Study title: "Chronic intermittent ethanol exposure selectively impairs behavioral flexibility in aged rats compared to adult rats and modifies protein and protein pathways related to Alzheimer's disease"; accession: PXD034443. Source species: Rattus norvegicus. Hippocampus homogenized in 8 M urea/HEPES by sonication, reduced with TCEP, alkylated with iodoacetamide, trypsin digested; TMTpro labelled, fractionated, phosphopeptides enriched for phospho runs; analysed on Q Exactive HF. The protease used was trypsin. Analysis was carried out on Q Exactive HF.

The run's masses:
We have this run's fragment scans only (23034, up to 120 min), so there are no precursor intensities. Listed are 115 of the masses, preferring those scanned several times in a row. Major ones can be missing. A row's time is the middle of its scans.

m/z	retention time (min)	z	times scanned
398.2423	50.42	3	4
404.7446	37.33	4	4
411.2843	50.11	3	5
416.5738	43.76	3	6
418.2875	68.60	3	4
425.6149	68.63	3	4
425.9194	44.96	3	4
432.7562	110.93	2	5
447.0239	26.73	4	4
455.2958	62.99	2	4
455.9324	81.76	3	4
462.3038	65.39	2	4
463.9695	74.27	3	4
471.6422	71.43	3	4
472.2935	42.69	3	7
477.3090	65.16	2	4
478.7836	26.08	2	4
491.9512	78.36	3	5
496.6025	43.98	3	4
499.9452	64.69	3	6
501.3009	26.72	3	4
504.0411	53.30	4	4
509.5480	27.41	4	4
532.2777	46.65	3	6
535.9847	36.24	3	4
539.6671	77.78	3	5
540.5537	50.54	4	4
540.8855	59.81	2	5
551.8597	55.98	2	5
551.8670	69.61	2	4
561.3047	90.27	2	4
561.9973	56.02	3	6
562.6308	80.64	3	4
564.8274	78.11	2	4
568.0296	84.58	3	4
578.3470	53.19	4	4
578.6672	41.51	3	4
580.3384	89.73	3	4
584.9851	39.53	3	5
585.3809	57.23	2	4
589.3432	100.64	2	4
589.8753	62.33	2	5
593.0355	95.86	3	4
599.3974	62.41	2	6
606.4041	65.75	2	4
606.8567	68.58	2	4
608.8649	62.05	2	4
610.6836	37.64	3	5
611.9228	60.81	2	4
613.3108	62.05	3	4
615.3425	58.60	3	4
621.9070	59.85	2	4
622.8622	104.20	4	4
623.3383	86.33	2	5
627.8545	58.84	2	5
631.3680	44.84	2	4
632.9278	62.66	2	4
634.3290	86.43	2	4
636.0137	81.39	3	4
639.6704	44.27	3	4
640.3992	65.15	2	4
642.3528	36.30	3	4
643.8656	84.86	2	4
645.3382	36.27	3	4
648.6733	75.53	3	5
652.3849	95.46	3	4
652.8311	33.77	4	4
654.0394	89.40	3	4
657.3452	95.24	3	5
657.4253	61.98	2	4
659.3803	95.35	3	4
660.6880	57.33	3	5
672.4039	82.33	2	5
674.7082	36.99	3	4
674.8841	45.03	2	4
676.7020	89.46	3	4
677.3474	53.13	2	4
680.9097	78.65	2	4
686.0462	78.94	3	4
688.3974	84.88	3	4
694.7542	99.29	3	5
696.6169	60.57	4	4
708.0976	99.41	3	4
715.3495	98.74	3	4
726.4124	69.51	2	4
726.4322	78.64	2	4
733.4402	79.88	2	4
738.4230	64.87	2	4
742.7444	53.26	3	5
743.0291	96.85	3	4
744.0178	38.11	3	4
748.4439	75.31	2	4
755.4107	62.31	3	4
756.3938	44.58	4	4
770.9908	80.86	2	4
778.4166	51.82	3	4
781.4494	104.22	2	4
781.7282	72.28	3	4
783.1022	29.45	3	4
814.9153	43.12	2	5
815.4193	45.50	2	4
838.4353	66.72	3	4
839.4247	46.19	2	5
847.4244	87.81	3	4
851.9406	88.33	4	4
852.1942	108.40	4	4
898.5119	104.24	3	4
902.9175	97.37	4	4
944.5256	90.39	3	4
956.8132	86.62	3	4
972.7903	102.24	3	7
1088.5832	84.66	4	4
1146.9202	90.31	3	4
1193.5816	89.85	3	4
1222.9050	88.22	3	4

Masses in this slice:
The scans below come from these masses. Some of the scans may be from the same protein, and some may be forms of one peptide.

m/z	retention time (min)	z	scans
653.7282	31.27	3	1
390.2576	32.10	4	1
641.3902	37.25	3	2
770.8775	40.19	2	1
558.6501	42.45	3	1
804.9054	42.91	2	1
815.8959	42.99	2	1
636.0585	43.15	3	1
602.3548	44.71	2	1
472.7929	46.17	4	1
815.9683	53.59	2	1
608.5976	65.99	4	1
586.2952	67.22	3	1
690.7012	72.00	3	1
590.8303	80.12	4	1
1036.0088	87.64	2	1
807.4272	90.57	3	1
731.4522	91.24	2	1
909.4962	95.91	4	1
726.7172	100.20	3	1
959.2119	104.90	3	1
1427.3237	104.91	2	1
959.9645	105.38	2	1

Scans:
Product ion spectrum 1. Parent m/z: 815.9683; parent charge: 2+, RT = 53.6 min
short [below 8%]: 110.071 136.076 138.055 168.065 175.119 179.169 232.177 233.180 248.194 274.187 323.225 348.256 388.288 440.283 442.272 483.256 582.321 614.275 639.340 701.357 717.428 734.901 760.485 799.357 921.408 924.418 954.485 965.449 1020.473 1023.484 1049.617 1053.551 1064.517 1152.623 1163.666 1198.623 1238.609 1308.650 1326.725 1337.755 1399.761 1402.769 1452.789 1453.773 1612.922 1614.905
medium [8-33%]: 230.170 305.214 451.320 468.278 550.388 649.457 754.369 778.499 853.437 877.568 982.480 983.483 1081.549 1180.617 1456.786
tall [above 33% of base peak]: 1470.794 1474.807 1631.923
Identified fragments: Imm-Y at 136.076, intact tag at 305.214, a1 at 440.283, y1 at 451.320, b1 at 468.278, y2 at 550.388, b2 at 582.321, b3 at 639.340, y3 at 649.457, b4 at 754.369, y4-H2O at 760.485, y4 at 778.499, b5 at 853.437, y5 at 877.568, a6 at 954.485, b6-NH3 at 965.449, b6 at 982.480, y7 at 1049.617, a7 at 1053.551, b7-NH3 at 1064.517, b7 at 1081.549, a8 at 1152.623, y8 at 1163.666, b8 at 1180.617
Assignment: (tmtpro)-YNGDVEVVK(tmtpro)
Assignment confidence: 99%
Protein: LIM domain 7 (Lmo7, A0ABK0LP56)

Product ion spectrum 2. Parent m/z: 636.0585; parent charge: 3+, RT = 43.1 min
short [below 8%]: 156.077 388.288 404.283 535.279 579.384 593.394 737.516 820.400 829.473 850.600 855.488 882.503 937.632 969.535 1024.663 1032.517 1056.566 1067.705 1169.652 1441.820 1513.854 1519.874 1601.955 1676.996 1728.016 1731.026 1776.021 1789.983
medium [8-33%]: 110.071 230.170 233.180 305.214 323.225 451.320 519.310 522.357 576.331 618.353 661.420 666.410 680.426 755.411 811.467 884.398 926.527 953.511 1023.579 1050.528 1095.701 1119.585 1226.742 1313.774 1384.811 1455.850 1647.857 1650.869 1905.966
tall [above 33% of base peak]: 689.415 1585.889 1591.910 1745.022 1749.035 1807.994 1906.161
Identified fragments: intact tag at 305.214, y1 at 451.320, y2 at 522.357, y3 at 593.394, y4 at 680.426, b1 at 737.516, y5 at 811.467, b2 at 850.600, y6 at 882.503, b3 at 937.632, y7 at 969.535, b4 at 1024.663, y8 at 1056.566, a5 at 1067.705, b5 at 1095.701, y9 at 1169.652, b6 at 1226.742, b7 at 1313.774, b8 at 1384.811, b9 at 1455.850, precursor at 1906.161
Assignment: (tmtpro)-K(tmtpro)LSSAMSAAK(tmtpro)
Assignment confidence: 99%
Protein: Malate dehydrogenase, cytoplasmic (Mdh1, O88989)

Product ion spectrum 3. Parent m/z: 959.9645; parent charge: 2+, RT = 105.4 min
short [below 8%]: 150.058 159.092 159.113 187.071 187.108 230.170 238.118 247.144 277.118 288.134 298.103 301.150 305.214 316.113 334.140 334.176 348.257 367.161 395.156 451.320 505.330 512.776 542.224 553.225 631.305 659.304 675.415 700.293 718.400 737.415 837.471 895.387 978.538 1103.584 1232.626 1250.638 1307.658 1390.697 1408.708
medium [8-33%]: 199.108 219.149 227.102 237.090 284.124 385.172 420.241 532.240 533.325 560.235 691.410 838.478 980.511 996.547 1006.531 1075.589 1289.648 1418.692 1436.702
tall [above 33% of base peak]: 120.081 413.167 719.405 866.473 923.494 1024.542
Identified fragments: Imm-F at 120.081, y1 at 150.058, Imm-W at 159.092, internal VS-CO at 159.113, internal EG at 187.071, internal VS at 187.108, internal TP at 199.108, internal FV-CO at 219.149, internal PE at 227.102, y2 at 237.090, internal FV at 247.144, internal EF at 277.118, internal PEG at 284.124, internal EGE-H2O at 298.103, intact tag at 305.214, internal EGE at 316.113, internal GEF at 334.140, internal FVS at 334.176, internal GTPE at 385.172, internal PEGE at 413.167, b1 at 420.241, a2 at 505.330, b2 at 533.325, internal PEGEF at 560.235, internal PEGEFV at 659.304, a3 at 691.410, b3 at 719.405, a4 at 838.478, b4 at 866.473, y8 at 895.387, b5 at 923.494, a6 at 996.547, b6-H2O at 1006.531, b6 at 1024.542, b7-H2O at 1103.584, b8-H2O at 1232.626, b8 at 1250.638, b9-H2O at 1289.648, b9 at 1307.658, a10 at 1408.708, b10-H2O at 1418.692, b10 at 1436.702
Assignment: (tmtpro)-DIWFGTPEGEFVSM
Assignment confidence: 99%
Protein: Malate dehydrogenase, cytoplasmic (Mdh1, O88989)

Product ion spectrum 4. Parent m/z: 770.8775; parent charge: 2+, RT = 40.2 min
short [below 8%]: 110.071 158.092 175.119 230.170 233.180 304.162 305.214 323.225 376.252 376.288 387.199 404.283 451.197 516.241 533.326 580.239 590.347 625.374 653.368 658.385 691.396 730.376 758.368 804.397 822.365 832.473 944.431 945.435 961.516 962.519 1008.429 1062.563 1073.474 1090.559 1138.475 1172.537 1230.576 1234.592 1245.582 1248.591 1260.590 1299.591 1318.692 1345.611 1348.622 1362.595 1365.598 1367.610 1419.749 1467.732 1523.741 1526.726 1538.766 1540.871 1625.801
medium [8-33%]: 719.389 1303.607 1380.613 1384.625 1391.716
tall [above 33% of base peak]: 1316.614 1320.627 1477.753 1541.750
Identified fragments: y1-NH3 at 158.092, y1 at 175.119, y2 at 304.162, intact tag at 305.214, a1 at 376.288, y3-CH4SO at 387.199, b1 at 404.283, y3 at 451.197, y4-CH4SO at 516.241, b2 at 533.326, y4 at 580.239, b3 at 590.347, a4 at 691.396, b4 at 719.389, y6-CH4SO at 758.368, y6 at 822.365, b5 at 832.473, y8-CH4SO at 944.431, b6 at 961.516, y8 at 1008.429, a7 at 1062.563, y9-CH4SO at 1073.474, b7 at 1090.559, b9-H2O at 1348.622
Assignment: (tmtpro)-VEGELEEM(ox)ER
Assignment confidence: 90%
Protein: Myosin-10 (Myh10, Q9JLT0)

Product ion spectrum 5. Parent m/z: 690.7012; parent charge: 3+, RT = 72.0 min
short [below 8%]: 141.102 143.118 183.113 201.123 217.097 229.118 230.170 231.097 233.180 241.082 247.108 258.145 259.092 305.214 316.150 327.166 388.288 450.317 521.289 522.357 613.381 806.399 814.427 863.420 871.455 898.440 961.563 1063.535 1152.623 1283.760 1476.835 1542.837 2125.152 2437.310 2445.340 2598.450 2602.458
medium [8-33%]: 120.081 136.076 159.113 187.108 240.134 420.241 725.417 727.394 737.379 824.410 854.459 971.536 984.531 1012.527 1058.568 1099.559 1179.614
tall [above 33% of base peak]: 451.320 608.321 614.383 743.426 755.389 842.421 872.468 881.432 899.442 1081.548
Identified fragments: Imm-F at 120.081, Imm-Y at 136.076, internal SV-CO at 159.113, internal LS-H2O at 183.113, internal SV at 187.108, internal LS at 201.123, internal VE at 229.118, internal EE-CO at 231.097, internal SGL-H2O at 240.134, internal EE-H2O at 241.082, internal SGL at 258.145, internal EE at 259.092, intact tag at 305.214, internal SVE at 316.150, b1 at 420.241, y1 at 451.320, b2 at 521.289, b3 at 608.321, y2 at 614.383, y3-H2O at 725.417, a4 at 727.394, b4-H2O at 737.379, y3 at 743.426, b4 at 755.389, a5 at 814.427, b5-H2O at 824.410, b5 at 842.421, y4-H2O at 854.459, y4 at 872.468, b6-H2O at 881.432, b6 at 899.442, y5 at 971.536, a7 at 984.531, b7 at 1012.527, y6 at 1058.568, b8-H2O at 1081.548, b8 at 1099.559
Assignment: (tmtpro)-DTSFSGLSVEEYK(tmtpro)
Assignment confidence: 99%
Protein: Ubiquinol-cytochrome-c reductase complex assembly factor 2 (Uqcc2, B5DFN3)

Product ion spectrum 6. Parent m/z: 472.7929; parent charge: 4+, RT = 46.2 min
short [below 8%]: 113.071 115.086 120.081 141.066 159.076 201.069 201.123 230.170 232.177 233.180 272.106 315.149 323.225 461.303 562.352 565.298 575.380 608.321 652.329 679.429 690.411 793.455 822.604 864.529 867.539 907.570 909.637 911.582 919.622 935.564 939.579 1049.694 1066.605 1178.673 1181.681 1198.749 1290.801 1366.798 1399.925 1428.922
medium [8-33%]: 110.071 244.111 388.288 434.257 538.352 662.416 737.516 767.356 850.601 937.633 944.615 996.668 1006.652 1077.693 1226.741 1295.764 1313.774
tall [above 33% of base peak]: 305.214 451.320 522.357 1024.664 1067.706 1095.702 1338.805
Identified fragments: no ion series assigned
Assignment: no confident match

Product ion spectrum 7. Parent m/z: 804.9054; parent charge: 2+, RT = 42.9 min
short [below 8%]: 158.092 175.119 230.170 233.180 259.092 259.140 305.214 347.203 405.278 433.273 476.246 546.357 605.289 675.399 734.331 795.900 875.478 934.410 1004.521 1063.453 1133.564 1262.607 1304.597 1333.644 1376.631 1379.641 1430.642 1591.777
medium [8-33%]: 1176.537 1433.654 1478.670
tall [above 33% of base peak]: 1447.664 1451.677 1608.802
Identified fragments: y1-NH3 at 158.092, y1 at 175.119, y2-NH3 at 259.140, intact tag at 305.214, y3 at 347.203, a1 at 405.278, b1 at 433.273, y4 at 476.246, b2 at 546.357, y5 at 605.289, b3 at 675.399, y6 at 734.331, precursor-H2O^2+ at 795.900, b5 at 875.478, y8 at 934.410, b6 at 1004.521, y9 at 1063.453, b7 at 1133.564, y10 at 1176.537, b8 at 1262.607, b9 at 1333.644, precursor at 1608.802
Assignment: (tmtpro)-QLEEAEEEATR
Assignment confidence: 99%
Protein: Myosin-10 (Myh10, Q9JLT0)

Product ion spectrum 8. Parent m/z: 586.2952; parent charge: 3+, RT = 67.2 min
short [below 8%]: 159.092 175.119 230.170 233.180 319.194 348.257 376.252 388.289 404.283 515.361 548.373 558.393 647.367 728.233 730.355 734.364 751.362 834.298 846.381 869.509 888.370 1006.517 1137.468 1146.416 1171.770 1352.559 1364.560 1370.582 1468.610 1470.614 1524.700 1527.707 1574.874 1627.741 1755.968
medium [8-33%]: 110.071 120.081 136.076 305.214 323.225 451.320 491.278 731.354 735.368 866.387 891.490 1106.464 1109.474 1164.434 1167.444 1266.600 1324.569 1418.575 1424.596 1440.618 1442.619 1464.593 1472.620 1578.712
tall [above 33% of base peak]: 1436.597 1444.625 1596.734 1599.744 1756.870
Identified fragments: intact tag at 305.214, a1 at 348.257, b1 at 376.252, y1 at 451.320, b2 at 491.278, b4 at 751.362, y5 at 869.509, b5 at 888.370, y6 at 1006.517, y8 at 1266.600, precursor at 1756.870
Assignment: (tmtpro)-ADMEDLMSSK(tmtpro) plus a sodium ion in place of a proton (+21.982 Da), site not determined
Assignment confidence: 40%
Protein: Myosin-10 (Myh10, Q9JLT0), if the peptide is right

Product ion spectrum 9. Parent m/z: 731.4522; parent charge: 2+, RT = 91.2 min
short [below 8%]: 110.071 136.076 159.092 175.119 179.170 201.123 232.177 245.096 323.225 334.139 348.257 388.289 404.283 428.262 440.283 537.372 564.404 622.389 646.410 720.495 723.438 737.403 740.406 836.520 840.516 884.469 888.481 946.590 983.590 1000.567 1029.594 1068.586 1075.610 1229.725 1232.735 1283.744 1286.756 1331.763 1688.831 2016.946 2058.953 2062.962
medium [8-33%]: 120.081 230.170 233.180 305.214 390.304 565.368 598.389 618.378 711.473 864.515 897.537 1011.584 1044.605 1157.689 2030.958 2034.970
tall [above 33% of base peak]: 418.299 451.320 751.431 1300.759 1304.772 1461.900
Identified fragments: Imm-F at 120.081, intact tag at 305.214, internal FGE at 334.139, a1 at 390.304, b1 at 418.299, y1 at 451.320, a2 at 537.372, b2 at 565.368, y2 at 598.389, b3 at 622.389, y3 at 711.473, a4 at 723.438, b4 at 751.431, a5 at 836.520, y4 at 840.516, b5 at 864.515, y5 at 897.537, a6 at 983.590, b6 at 1011.584, y6 at 1044.605, precursor at 1461.900
Assignment: (tmtpro)-LFGELFK(tmtpro)
Assignment confidence: 99%
Protein: R3H domain containing 1 (R3hdm1, F1LNT3)

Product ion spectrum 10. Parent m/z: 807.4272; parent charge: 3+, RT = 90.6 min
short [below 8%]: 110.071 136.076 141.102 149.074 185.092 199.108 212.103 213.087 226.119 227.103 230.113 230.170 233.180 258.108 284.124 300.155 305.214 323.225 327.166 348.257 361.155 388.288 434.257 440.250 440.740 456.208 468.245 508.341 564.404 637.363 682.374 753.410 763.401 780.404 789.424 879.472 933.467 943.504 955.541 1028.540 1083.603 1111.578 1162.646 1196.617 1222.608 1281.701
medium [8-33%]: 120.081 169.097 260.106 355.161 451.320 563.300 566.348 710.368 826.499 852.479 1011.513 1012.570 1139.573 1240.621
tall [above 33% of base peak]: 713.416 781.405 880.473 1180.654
Identified fragments: Imm-F at 120.081, internal PA-CO at 141.102, internal PA at 169.097, internal TP at 199.108, internal QT-H2O at 212.103, internal PAG at 226.119, internal QT at 230.113, internal AGE at 258.108, internal MQ at 260.106, internal GEL at 300.155, intact tag at 305.214, internal QTP at 327.166, internal PAGE at 355.161, internal MQT at 361.155, b1 at 434.257, y1 at 451.320, internal PAGEL at 468.245, b2 at 563.300, y2 at 566.348, a3 at 682.374, b3 at 710.368, y3 at 713.416, a4 at 753.410, b4-H2O at 763.401, b4 at 781.405, y4 at 826.499, a5 at 852.479, b5 at 880.473, y5 at 955.541, b6 at 1011.513, y6 at 1012.570, y7 at 1083.603, a7 at 1111.578, b7 at 1139.573, y8-H2O at 1162.646, y8 at 1180.654, b8-H2O at 1222.608, b8 at 1240.621, y9 at 1281.701
Assignment: (tmtpro)-EEFAVMQTPAGELFDK(tmtpro)
Assignment confidence: 99%
Protein: Stalled ribosome sensor GCN1 (Gcn1, F1LRI5)

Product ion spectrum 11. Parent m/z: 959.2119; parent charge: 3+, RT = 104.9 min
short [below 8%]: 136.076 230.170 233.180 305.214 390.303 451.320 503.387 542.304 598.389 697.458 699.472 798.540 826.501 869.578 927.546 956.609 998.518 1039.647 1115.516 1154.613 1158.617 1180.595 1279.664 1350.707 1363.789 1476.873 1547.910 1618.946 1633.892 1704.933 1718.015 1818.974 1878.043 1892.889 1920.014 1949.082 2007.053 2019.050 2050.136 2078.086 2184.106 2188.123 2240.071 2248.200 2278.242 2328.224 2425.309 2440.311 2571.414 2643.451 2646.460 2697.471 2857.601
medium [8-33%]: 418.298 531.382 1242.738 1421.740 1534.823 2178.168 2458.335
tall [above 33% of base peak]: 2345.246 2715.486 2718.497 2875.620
Identified fragments: no ion series assigned
Assignment: unidentified

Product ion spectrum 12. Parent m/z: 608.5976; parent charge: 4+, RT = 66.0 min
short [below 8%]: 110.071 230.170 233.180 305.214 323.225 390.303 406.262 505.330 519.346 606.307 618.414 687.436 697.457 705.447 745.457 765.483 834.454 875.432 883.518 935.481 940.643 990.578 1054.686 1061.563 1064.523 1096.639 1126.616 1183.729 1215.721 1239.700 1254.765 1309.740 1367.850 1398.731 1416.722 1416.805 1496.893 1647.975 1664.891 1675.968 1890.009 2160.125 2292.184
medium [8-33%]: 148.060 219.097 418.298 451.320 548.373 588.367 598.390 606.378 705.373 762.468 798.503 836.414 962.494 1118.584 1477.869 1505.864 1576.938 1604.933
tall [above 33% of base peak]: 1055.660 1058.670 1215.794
Identified fragments: intact tag at 305.214, y1 at 451.320, b3 at 606.307, b4 at 705.373, b5 at 836.414, b6 at 935.481, y3 at 940.643, y4 at 1054.686, b7 at 1064.523, y5 at 1183.729, y6 at 1254.765, y7 at 1367.850, y8 at 1496.893
Assignment: (tmtpro)-GDEVMVELAENGK(tmtpro)K(tmtpro)
Assignment confidence: 90%
Protein: Myosin-10 (Myh10, Q9JLT0)

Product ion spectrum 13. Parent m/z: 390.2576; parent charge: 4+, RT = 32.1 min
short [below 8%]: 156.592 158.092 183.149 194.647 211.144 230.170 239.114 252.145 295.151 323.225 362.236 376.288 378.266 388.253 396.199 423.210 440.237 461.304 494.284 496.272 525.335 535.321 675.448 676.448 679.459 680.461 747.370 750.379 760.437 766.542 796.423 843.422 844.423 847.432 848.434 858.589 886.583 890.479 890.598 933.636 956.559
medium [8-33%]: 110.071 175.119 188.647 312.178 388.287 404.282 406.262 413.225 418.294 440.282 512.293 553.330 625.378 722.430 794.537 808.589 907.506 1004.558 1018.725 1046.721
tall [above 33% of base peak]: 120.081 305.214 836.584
Identified fragments: Imm-H at 110.071, y2^2+ at 156.592, y1-NH3 at 158.092, y1 at 175.119, internal PL-CO at 183.149, internal PL at 211.144, y2-NH3 at 295.151, intact tag at 305.214, y2 at 312.178, a1 at 376.288, b1 at 404.282, y4-H2O at 494.284, y4 at 512.293, y5 at 625.378, y6 at 722.430, a2 at 808.589, b2 at 836.584, b3 at 933.636, a4 at 1018.725, b4 at 1046.721
Assignment: (tmtpro)-VK(tmtpro)PLSIHR
Assignment confidence: 99%
Protein: Deubiquitinase DESI2 (Desi2, A0A8I6AER3)

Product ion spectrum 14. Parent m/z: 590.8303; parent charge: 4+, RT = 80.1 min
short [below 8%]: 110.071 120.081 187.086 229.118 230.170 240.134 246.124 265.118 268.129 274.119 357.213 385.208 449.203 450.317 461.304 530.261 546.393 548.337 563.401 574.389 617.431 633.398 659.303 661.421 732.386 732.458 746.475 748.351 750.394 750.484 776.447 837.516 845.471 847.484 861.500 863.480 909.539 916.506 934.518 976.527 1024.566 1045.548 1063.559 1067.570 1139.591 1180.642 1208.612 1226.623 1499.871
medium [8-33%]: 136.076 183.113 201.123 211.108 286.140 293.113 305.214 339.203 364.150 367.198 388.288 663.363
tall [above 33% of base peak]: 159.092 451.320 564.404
Identified fragments: Imm-Y at 136.076, Imm-W at 159.092, a2 at 201.123, b2-H2O at 211.108, b2 at 229.118, internal SW-CO at 246.124, internal YE-CO at 265.118, b3-H2O at 268.129, internal SW at 274.119, b3 at 286.140, internal YE at 293.113, intact tag at 305.214, a4 at 357.213, internal YEA at 364.150, b4-H2O at 367.198, b4 at 385.208, internal GVYE at 449.203, y1 at 451.320, b5-H2O at 530.261, y2-H2O at 546.393, internal K(tmtpro)D at 548.337, y2 at 564.404, internal ALK(tmtpro) at 617.431, b6-H2O at 659.303, internal LK(tmtpro)D at 661.421, internal K(tmtpro)DD at 663.363, internal ALK(tmtpro)D at 732.458, internal EALK(tmtpro) at 746.475, b7 at 748.351, internal K(tmtpro)DDS at 750.394, y3 at 750.484, internal LK(tmtpro)DD at 776.447, y4 at 837.516, y6 at 1067.570, y7 at 1499.871
Assignment: EVGVYEALK(tmtpro)DDSWLK(tmtpro)
Assignment confidence: 99%
Protein: Malate dehydrogenase, cytoplasmic (Mdh1, O88989)

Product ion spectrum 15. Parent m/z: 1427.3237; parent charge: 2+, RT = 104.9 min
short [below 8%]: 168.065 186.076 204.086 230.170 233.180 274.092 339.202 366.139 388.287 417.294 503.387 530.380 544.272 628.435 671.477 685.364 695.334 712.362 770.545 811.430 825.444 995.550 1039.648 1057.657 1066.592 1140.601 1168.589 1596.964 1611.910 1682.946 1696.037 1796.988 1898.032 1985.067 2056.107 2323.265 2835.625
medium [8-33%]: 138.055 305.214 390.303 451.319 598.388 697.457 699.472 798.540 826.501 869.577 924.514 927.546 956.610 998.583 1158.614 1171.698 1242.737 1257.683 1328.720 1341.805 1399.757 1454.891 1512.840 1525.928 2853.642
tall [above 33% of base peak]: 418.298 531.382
Identified fragments: intact tag at 305.214, internal PAVA at 339.202, a1 at 390.303, b1 at 418.298, y1 at 451.319, a2 at 503.387, b2 at 531.382, y2 at 598.388, b3 at 628.435, a4 at 671.477, y3 at 697.457, b4 at 699.472, a5 at 770.545, b5 at 798.540, y4 at 826.501, b6 at 869.577, y5 at 927.546, b7 at 956.610, y6 at 998.583, b8-H2O at 1039.648, b8 at 1057.657, y7-H2O at 1140.601, y7 at 1158.614, b9 at 1171.698, b10 at 1242.737, y8 at 1257.683, y9 at 1328.720, b11 at 1341.805, y10 at 1399.757, b12 at 1454.891, y11 at 1512.840, b13 at 1525.928, b14 at 1596.964, y12 at 1611.910, y13 at 1682.946, b15 at 1696.037, y14 at 1796.988, y15 at 1898.032, y16 at 1985.067, y17 at 2056.107, y20 at 2323.265, precursor at 2853.642
Assignment: (tmtpro)-IIPAVASTNAVIAAVC(cam)ATEVFK(tmtpro)
Assignment confidence: 99%
Protein: NEDD8-activating enzyme E1 catalytic subunit (Uba3, Q99MI7)

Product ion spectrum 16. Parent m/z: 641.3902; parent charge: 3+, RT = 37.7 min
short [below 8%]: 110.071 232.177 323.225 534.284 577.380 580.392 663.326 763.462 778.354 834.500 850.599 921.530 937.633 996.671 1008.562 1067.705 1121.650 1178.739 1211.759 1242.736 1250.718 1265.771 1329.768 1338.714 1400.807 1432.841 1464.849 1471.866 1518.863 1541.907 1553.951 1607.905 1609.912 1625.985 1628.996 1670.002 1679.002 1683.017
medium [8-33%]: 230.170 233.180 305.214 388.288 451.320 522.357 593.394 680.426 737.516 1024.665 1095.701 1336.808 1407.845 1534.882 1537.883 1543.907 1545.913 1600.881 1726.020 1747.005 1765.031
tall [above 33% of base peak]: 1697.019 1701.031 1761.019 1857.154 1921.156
Relative to scan 2, the neutral mass is about 16.00 Da heavier. Shared peaks include that scan's b2, b3, b4, b5, y1, y2, y3 and y4. Moved by the same mass: scan 2's b6 to 1242.736, b7 to 1329.768, b8 to 1400.807.
Identified fragments: intact tag at 305.214, y1 at 451.320, y2 at 522.357, y3 at 593.394, y4 at 680.426, b1 at 737.516, y5-CH4SO at 763.462, y6-CH4SO at 834.500, b2 at 850.599, y7-CH4SO at 921.530, b3 at 937.633, a4 at 996.671, y8-CH4SO at 1008.562, b4 at 1024.665, a5 at 1067.705, b5 at 1095.701, y9-CH4SO at 1121.650, b6-CH4SO at 1178.739, b6 at 1242.736, b7-CH4SO at 1265.771, b7 at 1329.768, b8-CH4SO at 1336.808, b8 at 1400.807, b9-CH4SO at 1407.845
Assignment: (tmtpro)-K(tmtpro)LSSAM(ox)SAAK(tmtpro)
Assignment confidence: 90%
Protein: Malate dehydrogenase, cytoplasmic (Mdh1, O88989)

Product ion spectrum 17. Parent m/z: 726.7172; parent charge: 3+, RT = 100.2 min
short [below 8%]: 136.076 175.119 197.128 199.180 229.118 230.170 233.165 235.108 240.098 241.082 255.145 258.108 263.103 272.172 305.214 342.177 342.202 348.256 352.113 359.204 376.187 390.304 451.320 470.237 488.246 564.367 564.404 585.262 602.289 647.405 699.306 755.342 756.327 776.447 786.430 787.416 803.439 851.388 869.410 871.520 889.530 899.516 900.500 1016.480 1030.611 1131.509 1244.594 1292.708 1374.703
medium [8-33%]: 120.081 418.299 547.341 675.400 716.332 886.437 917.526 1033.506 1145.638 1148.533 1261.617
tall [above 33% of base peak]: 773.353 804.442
Identified fragments: Imm-F at 120.081, y1 at 175.119, internal LD at 229.118, internal DF-CO at 235.108, internal EQ-H2O at 240.098, y2-NH3 at 255.145, internal EQ at 258.108, internal DF at 263.103, y2 at 272.172, intact tag at 305.214, y3-NH3 at 342.177, internal ILD at 342.202, y3 at 359.204, internal LDF at 376.187, a1 at 390.304, b1 at 418.299, y4-H2O at 470.237, y4 at 488.246, b2 at 547.341, y5-NH3 at 585.262, y5 at 602.289, a3 at 647.405, b3 at 675.400, y6-NH3 at 699.306, y6 at 716.332, y7-H2O at 755.342, y7-NH3 at 756.327, y7 at 773.353, a4 at 776.447, b4-H2O at 786.430, b4-NH3 at 787.416, b4 at 804.442, y8-NH3 at 869.410, y8 at 886.437, a5 at 889.530, b5-H2O at 899.516, b5-NH3 at 900.500, b5 at 917.526, y9-NH3 at 1016.480, b6 at 1030.611, y9 at 1033.506, y10-NH3 at 1131.509, b7 at 1145.638, y10 at 1148.533, y11-NH3 at 1244.594, y11 at 1261.617, b8 at 1292.708, y12 at 1374.703
Assignment: (tmtpro)-LEQEILDFIGNNESPR
Assignment confidence: 99%
Protein: R3H domain containing 1 (R3hdm1, F1LNT3)

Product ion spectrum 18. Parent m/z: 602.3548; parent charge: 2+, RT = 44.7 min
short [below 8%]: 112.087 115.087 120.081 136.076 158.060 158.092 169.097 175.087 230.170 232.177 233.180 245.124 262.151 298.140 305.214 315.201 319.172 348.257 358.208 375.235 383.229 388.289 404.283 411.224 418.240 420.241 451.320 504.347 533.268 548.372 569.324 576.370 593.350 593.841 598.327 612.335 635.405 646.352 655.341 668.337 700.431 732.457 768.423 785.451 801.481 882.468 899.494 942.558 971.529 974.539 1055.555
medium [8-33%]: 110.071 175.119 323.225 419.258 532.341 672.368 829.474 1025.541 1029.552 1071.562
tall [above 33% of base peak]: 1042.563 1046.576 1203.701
Identified fragments: Imm-R-NH3 at 112.087, y1-NH3 at 158.092, y1 at 175.119, y2-NH3 at 245.124, y2 at 262.151, internal PAE at 298.140, intact tag at 305.214, y3-NH3 at 358.208, y3 at 375.235, internal LPAE at 411.224, b1 at 419.258, a2 at 504.347, b2 at 532.341, precursor-H2O^2+ at 593.350, precursor-NH3^2+ at 593.841, y6-NH3 at 655.341, y6 at 672.368, b4 at 700.431, y7-NH3 at 768.423, y7 at 785.451, a5 at 801.481, b5 at 829.474, b6 at 942.558, precursor at 1203.701
Assignment: (tmtpro)-NLPAEISR
Assignment confidence: 99%
Protein: Leucine rich repeat containing 40 (Lrrc40, A0A8I6GL58)

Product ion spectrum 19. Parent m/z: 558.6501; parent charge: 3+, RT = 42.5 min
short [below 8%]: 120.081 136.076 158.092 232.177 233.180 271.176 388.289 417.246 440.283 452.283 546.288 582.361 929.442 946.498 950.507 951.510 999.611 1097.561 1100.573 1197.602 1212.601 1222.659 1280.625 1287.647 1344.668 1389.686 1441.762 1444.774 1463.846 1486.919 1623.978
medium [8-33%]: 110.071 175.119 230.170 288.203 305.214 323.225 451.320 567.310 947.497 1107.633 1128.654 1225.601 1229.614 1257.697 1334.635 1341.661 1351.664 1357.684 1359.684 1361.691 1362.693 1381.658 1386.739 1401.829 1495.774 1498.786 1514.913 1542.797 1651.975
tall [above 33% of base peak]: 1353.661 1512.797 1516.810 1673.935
Identified fragments: Imm-F at 120.081, y1-NH3 at 158.092, y1 at 175.119, y2-NH3 at 271.176, y2 at 288.203, intact tag at 305.214, y3 at 417.246, b1 at 452.283, y4 at 546.288, b2 at 567.310, b3 at 999.611, y6 at 1107.633, b4 at 1128.654, y7 at 1222.659, b5 at 1257.697, b6 at 1386.739, precursor at 1673.935
Assignment: (tmtpro)-FDK(tmtpro)EEEIR
Assignment confidence: 99%
Protein: Stalled ribosome sensor GCN1 (Gcn1, F1LRI5)

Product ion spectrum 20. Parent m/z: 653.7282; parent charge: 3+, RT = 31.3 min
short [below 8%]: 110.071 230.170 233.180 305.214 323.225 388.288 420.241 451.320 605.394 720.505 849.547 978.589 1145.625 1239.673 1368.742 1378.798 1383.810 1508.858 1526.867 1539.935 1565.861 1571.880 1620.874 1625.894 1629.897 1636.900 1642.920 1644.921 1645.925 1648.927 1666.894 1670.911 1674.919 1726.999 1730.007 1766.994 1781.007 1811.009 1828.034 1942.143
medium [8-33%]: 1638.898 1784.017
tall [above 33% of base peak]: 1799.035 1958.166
Identified fragments: intact tag at 305.214, b1 at 420.241, y1 at 451.320, y3 at 720.505, y4 at 849.547, y5 at 978.589, b5 at 1239.673, b7 at 1508.858, y7 at 1539.935
Assignment: (tmtpro)-DK(tmtpro)EEEIRK(tmtpro)
Assignment confidence: 90%
Protein: Stalled ribosome sensor GCN1 (Gcn1, F1LRI5)

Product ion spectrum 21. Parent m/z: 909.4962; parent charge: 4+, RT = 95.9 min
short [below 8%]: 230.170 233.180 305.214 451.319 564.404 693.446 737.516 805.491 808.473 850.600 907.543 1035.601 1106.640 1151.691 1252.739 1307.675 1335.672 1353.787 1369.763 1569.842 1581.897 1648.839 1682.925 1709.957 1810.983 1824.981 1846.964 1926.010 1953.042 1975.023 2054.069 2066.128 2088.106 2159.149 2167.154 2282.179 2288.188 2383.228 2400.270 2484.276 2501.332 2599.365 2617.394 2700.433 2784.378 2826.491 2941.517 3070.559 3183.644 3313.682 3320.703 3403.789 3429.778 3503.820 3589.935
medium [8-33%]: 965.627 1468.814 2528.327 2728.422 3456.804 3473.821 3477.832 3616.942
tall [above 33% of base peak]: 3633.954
Identified fragments: intact tag at 305.214, y1 at 451.319, y2 at 564.404, y3 at 693.446, b1 at 737.516, y4 at 808.473, b2 at 850.600, y5 at 907.543, b3 at 965.627, y6 at 1035.601, y7 at 1106.640, b5 at 1151.691, b6 at 1252.739, y21^2+ at 1335.672, b7 at 1353.787, b8 at 1468.814, y11 at 1569.842, b9 at 1581.897, y12 at 1682.925, b10 at 1709.957, y13 at 1810.983, b11 at 1824.981, y14 at 1926.010, b12 at 1953.042, y15 at 2054.069, b13 at 2066.128, y16 at 2167.154, y17 at 2282.179, b15 at 2288.188, y18 at 2383.228, y19 at 2484.276, a19 at 2700.433, b19 at 2728.422
Assignment: (tmtpro)-K(tmtpro)LDGETTDLQDQIAELQAQVDELK(tmtpro) and a sodium ion in place of a proton (+21.982 Da), position not fixed by the fragments
Assignment confidence: 90%
Protein: Myosin-10 (Myh10, Q9JLT0)

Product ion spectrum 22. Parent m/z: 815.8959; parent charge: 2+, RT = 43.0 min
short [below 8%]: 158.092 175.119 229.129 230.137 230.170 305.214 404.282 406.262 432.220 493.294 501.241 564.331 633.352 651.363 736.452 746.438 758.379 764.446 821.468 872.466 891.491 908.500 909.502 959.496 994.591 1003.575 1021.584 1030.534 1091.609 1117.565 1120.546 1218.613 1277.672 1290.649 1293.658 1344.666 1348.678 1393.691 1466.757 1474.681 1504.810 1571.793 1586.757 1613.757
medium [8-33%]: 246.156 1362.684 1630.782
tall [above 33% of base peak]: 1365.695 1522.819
Identified fragments: y1-NH3 at 158.092, y1 at 175.119, intact tag at 305.214, precursor at 1630.782
Assignment: (tmtpro)-QLEEAEEEATR with a sodium ion in place of a proton (+21.982 Da); the site is not settled
Assignment confidence: 35%
Protein: Myosin-10 (Myh10, Q9JLT0), if the peptide is right

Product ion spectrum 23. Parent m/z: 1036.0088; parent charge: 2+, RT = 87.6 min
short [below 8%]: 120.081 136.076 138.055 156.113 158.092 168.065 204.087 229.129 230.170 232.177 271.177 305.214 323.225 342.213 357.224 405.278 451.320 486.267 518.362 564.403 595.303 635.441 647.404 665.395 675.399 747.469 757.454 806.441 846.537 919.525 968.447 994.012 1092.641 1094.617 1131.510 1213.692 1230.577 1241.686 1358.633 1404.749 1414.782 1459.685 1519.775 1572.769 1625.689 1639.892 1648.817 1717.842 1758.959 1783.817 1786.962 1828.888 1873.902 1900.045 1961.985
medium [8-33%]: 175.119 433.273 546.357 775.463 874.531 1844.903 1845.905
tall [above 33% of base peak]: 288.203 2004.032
Identified fragments: no ion series assigned
Assignment: unidentified

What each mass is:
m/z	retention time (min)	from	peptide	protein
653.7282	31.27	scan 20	(tmtpro)-DK(tmtpro)EEEIRK(tmtpro)	Gcn1
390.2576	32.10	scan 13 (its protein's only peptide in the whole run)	(tmtpro)-VK(tmtpro)PLSIHR	Desi2 (rests on one peptide)
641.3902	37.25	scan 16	(tmtpro)-K(tmtpro)LSSAM(ox)SAAK(tmtpro)	Mdh1
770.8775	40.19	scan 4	(tmtpro)-VEGELEEM(ox)ER	Myh10
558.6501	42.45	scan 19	(tmtpro)-FDK(tmtpro)EEEIR	Gcn1
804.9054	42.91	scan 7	(tmtpro)-QLEEAEEEATR	Myh10
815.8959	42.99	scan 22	(tmtpro)-QLEEAEEEATR, carrying a sodium ion in place of a proton (+21.982 Da) at an undetermined site (only a guess)	Myh10, if the peptide is right
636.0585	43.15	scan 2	(tmtpro)-K(tmtpro)LSSAMSAAK(tmtpro)	Mdh1
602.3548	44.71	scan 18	(tmtpro)-NLPAEISR	Lrrc40
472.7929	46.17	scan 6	not assigned	-
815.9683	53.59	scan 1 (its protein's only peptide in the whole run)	(tmtpro)-YNGDVEVVK(tmtpro)	Lmo7 (rests on one peptide)
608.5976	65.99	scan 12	(tmtpro)-GDEVMVELAENGK(tmtpro)K(tmtpro)	Myh10
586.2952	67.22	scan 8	(tmtpro)-ADMEDLMSSK(tmtpro) + a sodium ion in place of a proton (+21.982 Da) (site open) (only a guess)	Myh10, if the peptide is right
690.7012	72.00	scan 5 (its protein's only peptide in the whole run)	(tmtpro)-DTSFSGLSVEEYK(tmtpro)	Uqcc2 (rests on one peptide)
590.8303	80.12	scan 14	EVGVYEALK(tmtpro)DDSWLK(tmtpro)	Mdh1
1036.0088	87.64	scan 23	not assigned	-
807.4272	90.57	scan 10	(tmtpro)-EEFAVMQTPAGELFDK(tmtpro)	Gcn1
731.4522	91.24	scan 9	(tmtpro)-LFGELFK(tmtpro)	R3hdm1
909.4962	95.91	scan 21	(tmtpro)-K(tmtpro)LDGETTDLQDQIAELQAQVDELK(tmtpro) with a sodium ion in place of a proton (+21.982 Da) (unlocalised)	Myh10
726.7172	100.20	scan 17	(tmtpro)-LEQEILDFIGNNESPR	R3hdm1
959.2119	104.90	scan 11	not assigned	-
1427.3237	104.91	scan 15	(tmtpro)-IIPAVASTNAVIAAVC(cam)ATEVFK(tmtpro)	Uba3
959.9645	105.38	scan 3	(tmtpro)-DIWFGTPEGEFVSM	Mdh1

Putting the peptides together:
- Scans 2, 3, 14 and 16: 3 peptides of Malate dehydrogenase, cytoplasmic (Mdh1, O88989). These scans cover residues 206-220, 239-248 and 256-269 of its 334 residues.
- Scans 4, 7, 12 and 21: 4 peptides of Myosin-10 (Myh10, Q9JLT0). These scans cover residues 55-68, 871-880, 1059-1082 and 1885-1895 of its 1976 residues. Scans 8 and 22 may belong here too.
- Scans 9 and 17: 2 peptides of R3H domain containing 1 (R3hdm1, F1LNT3). These scans cover residues 174-189 and 1036-1042 of its 1133 residues.
- Scans 10, 19 and 20: 3 peptides of Stalled ribosome sensor GCN1 (Gcn1, F1LRI5). These scans cover residues 761-776 and 1135-1143 of its 2671 residues.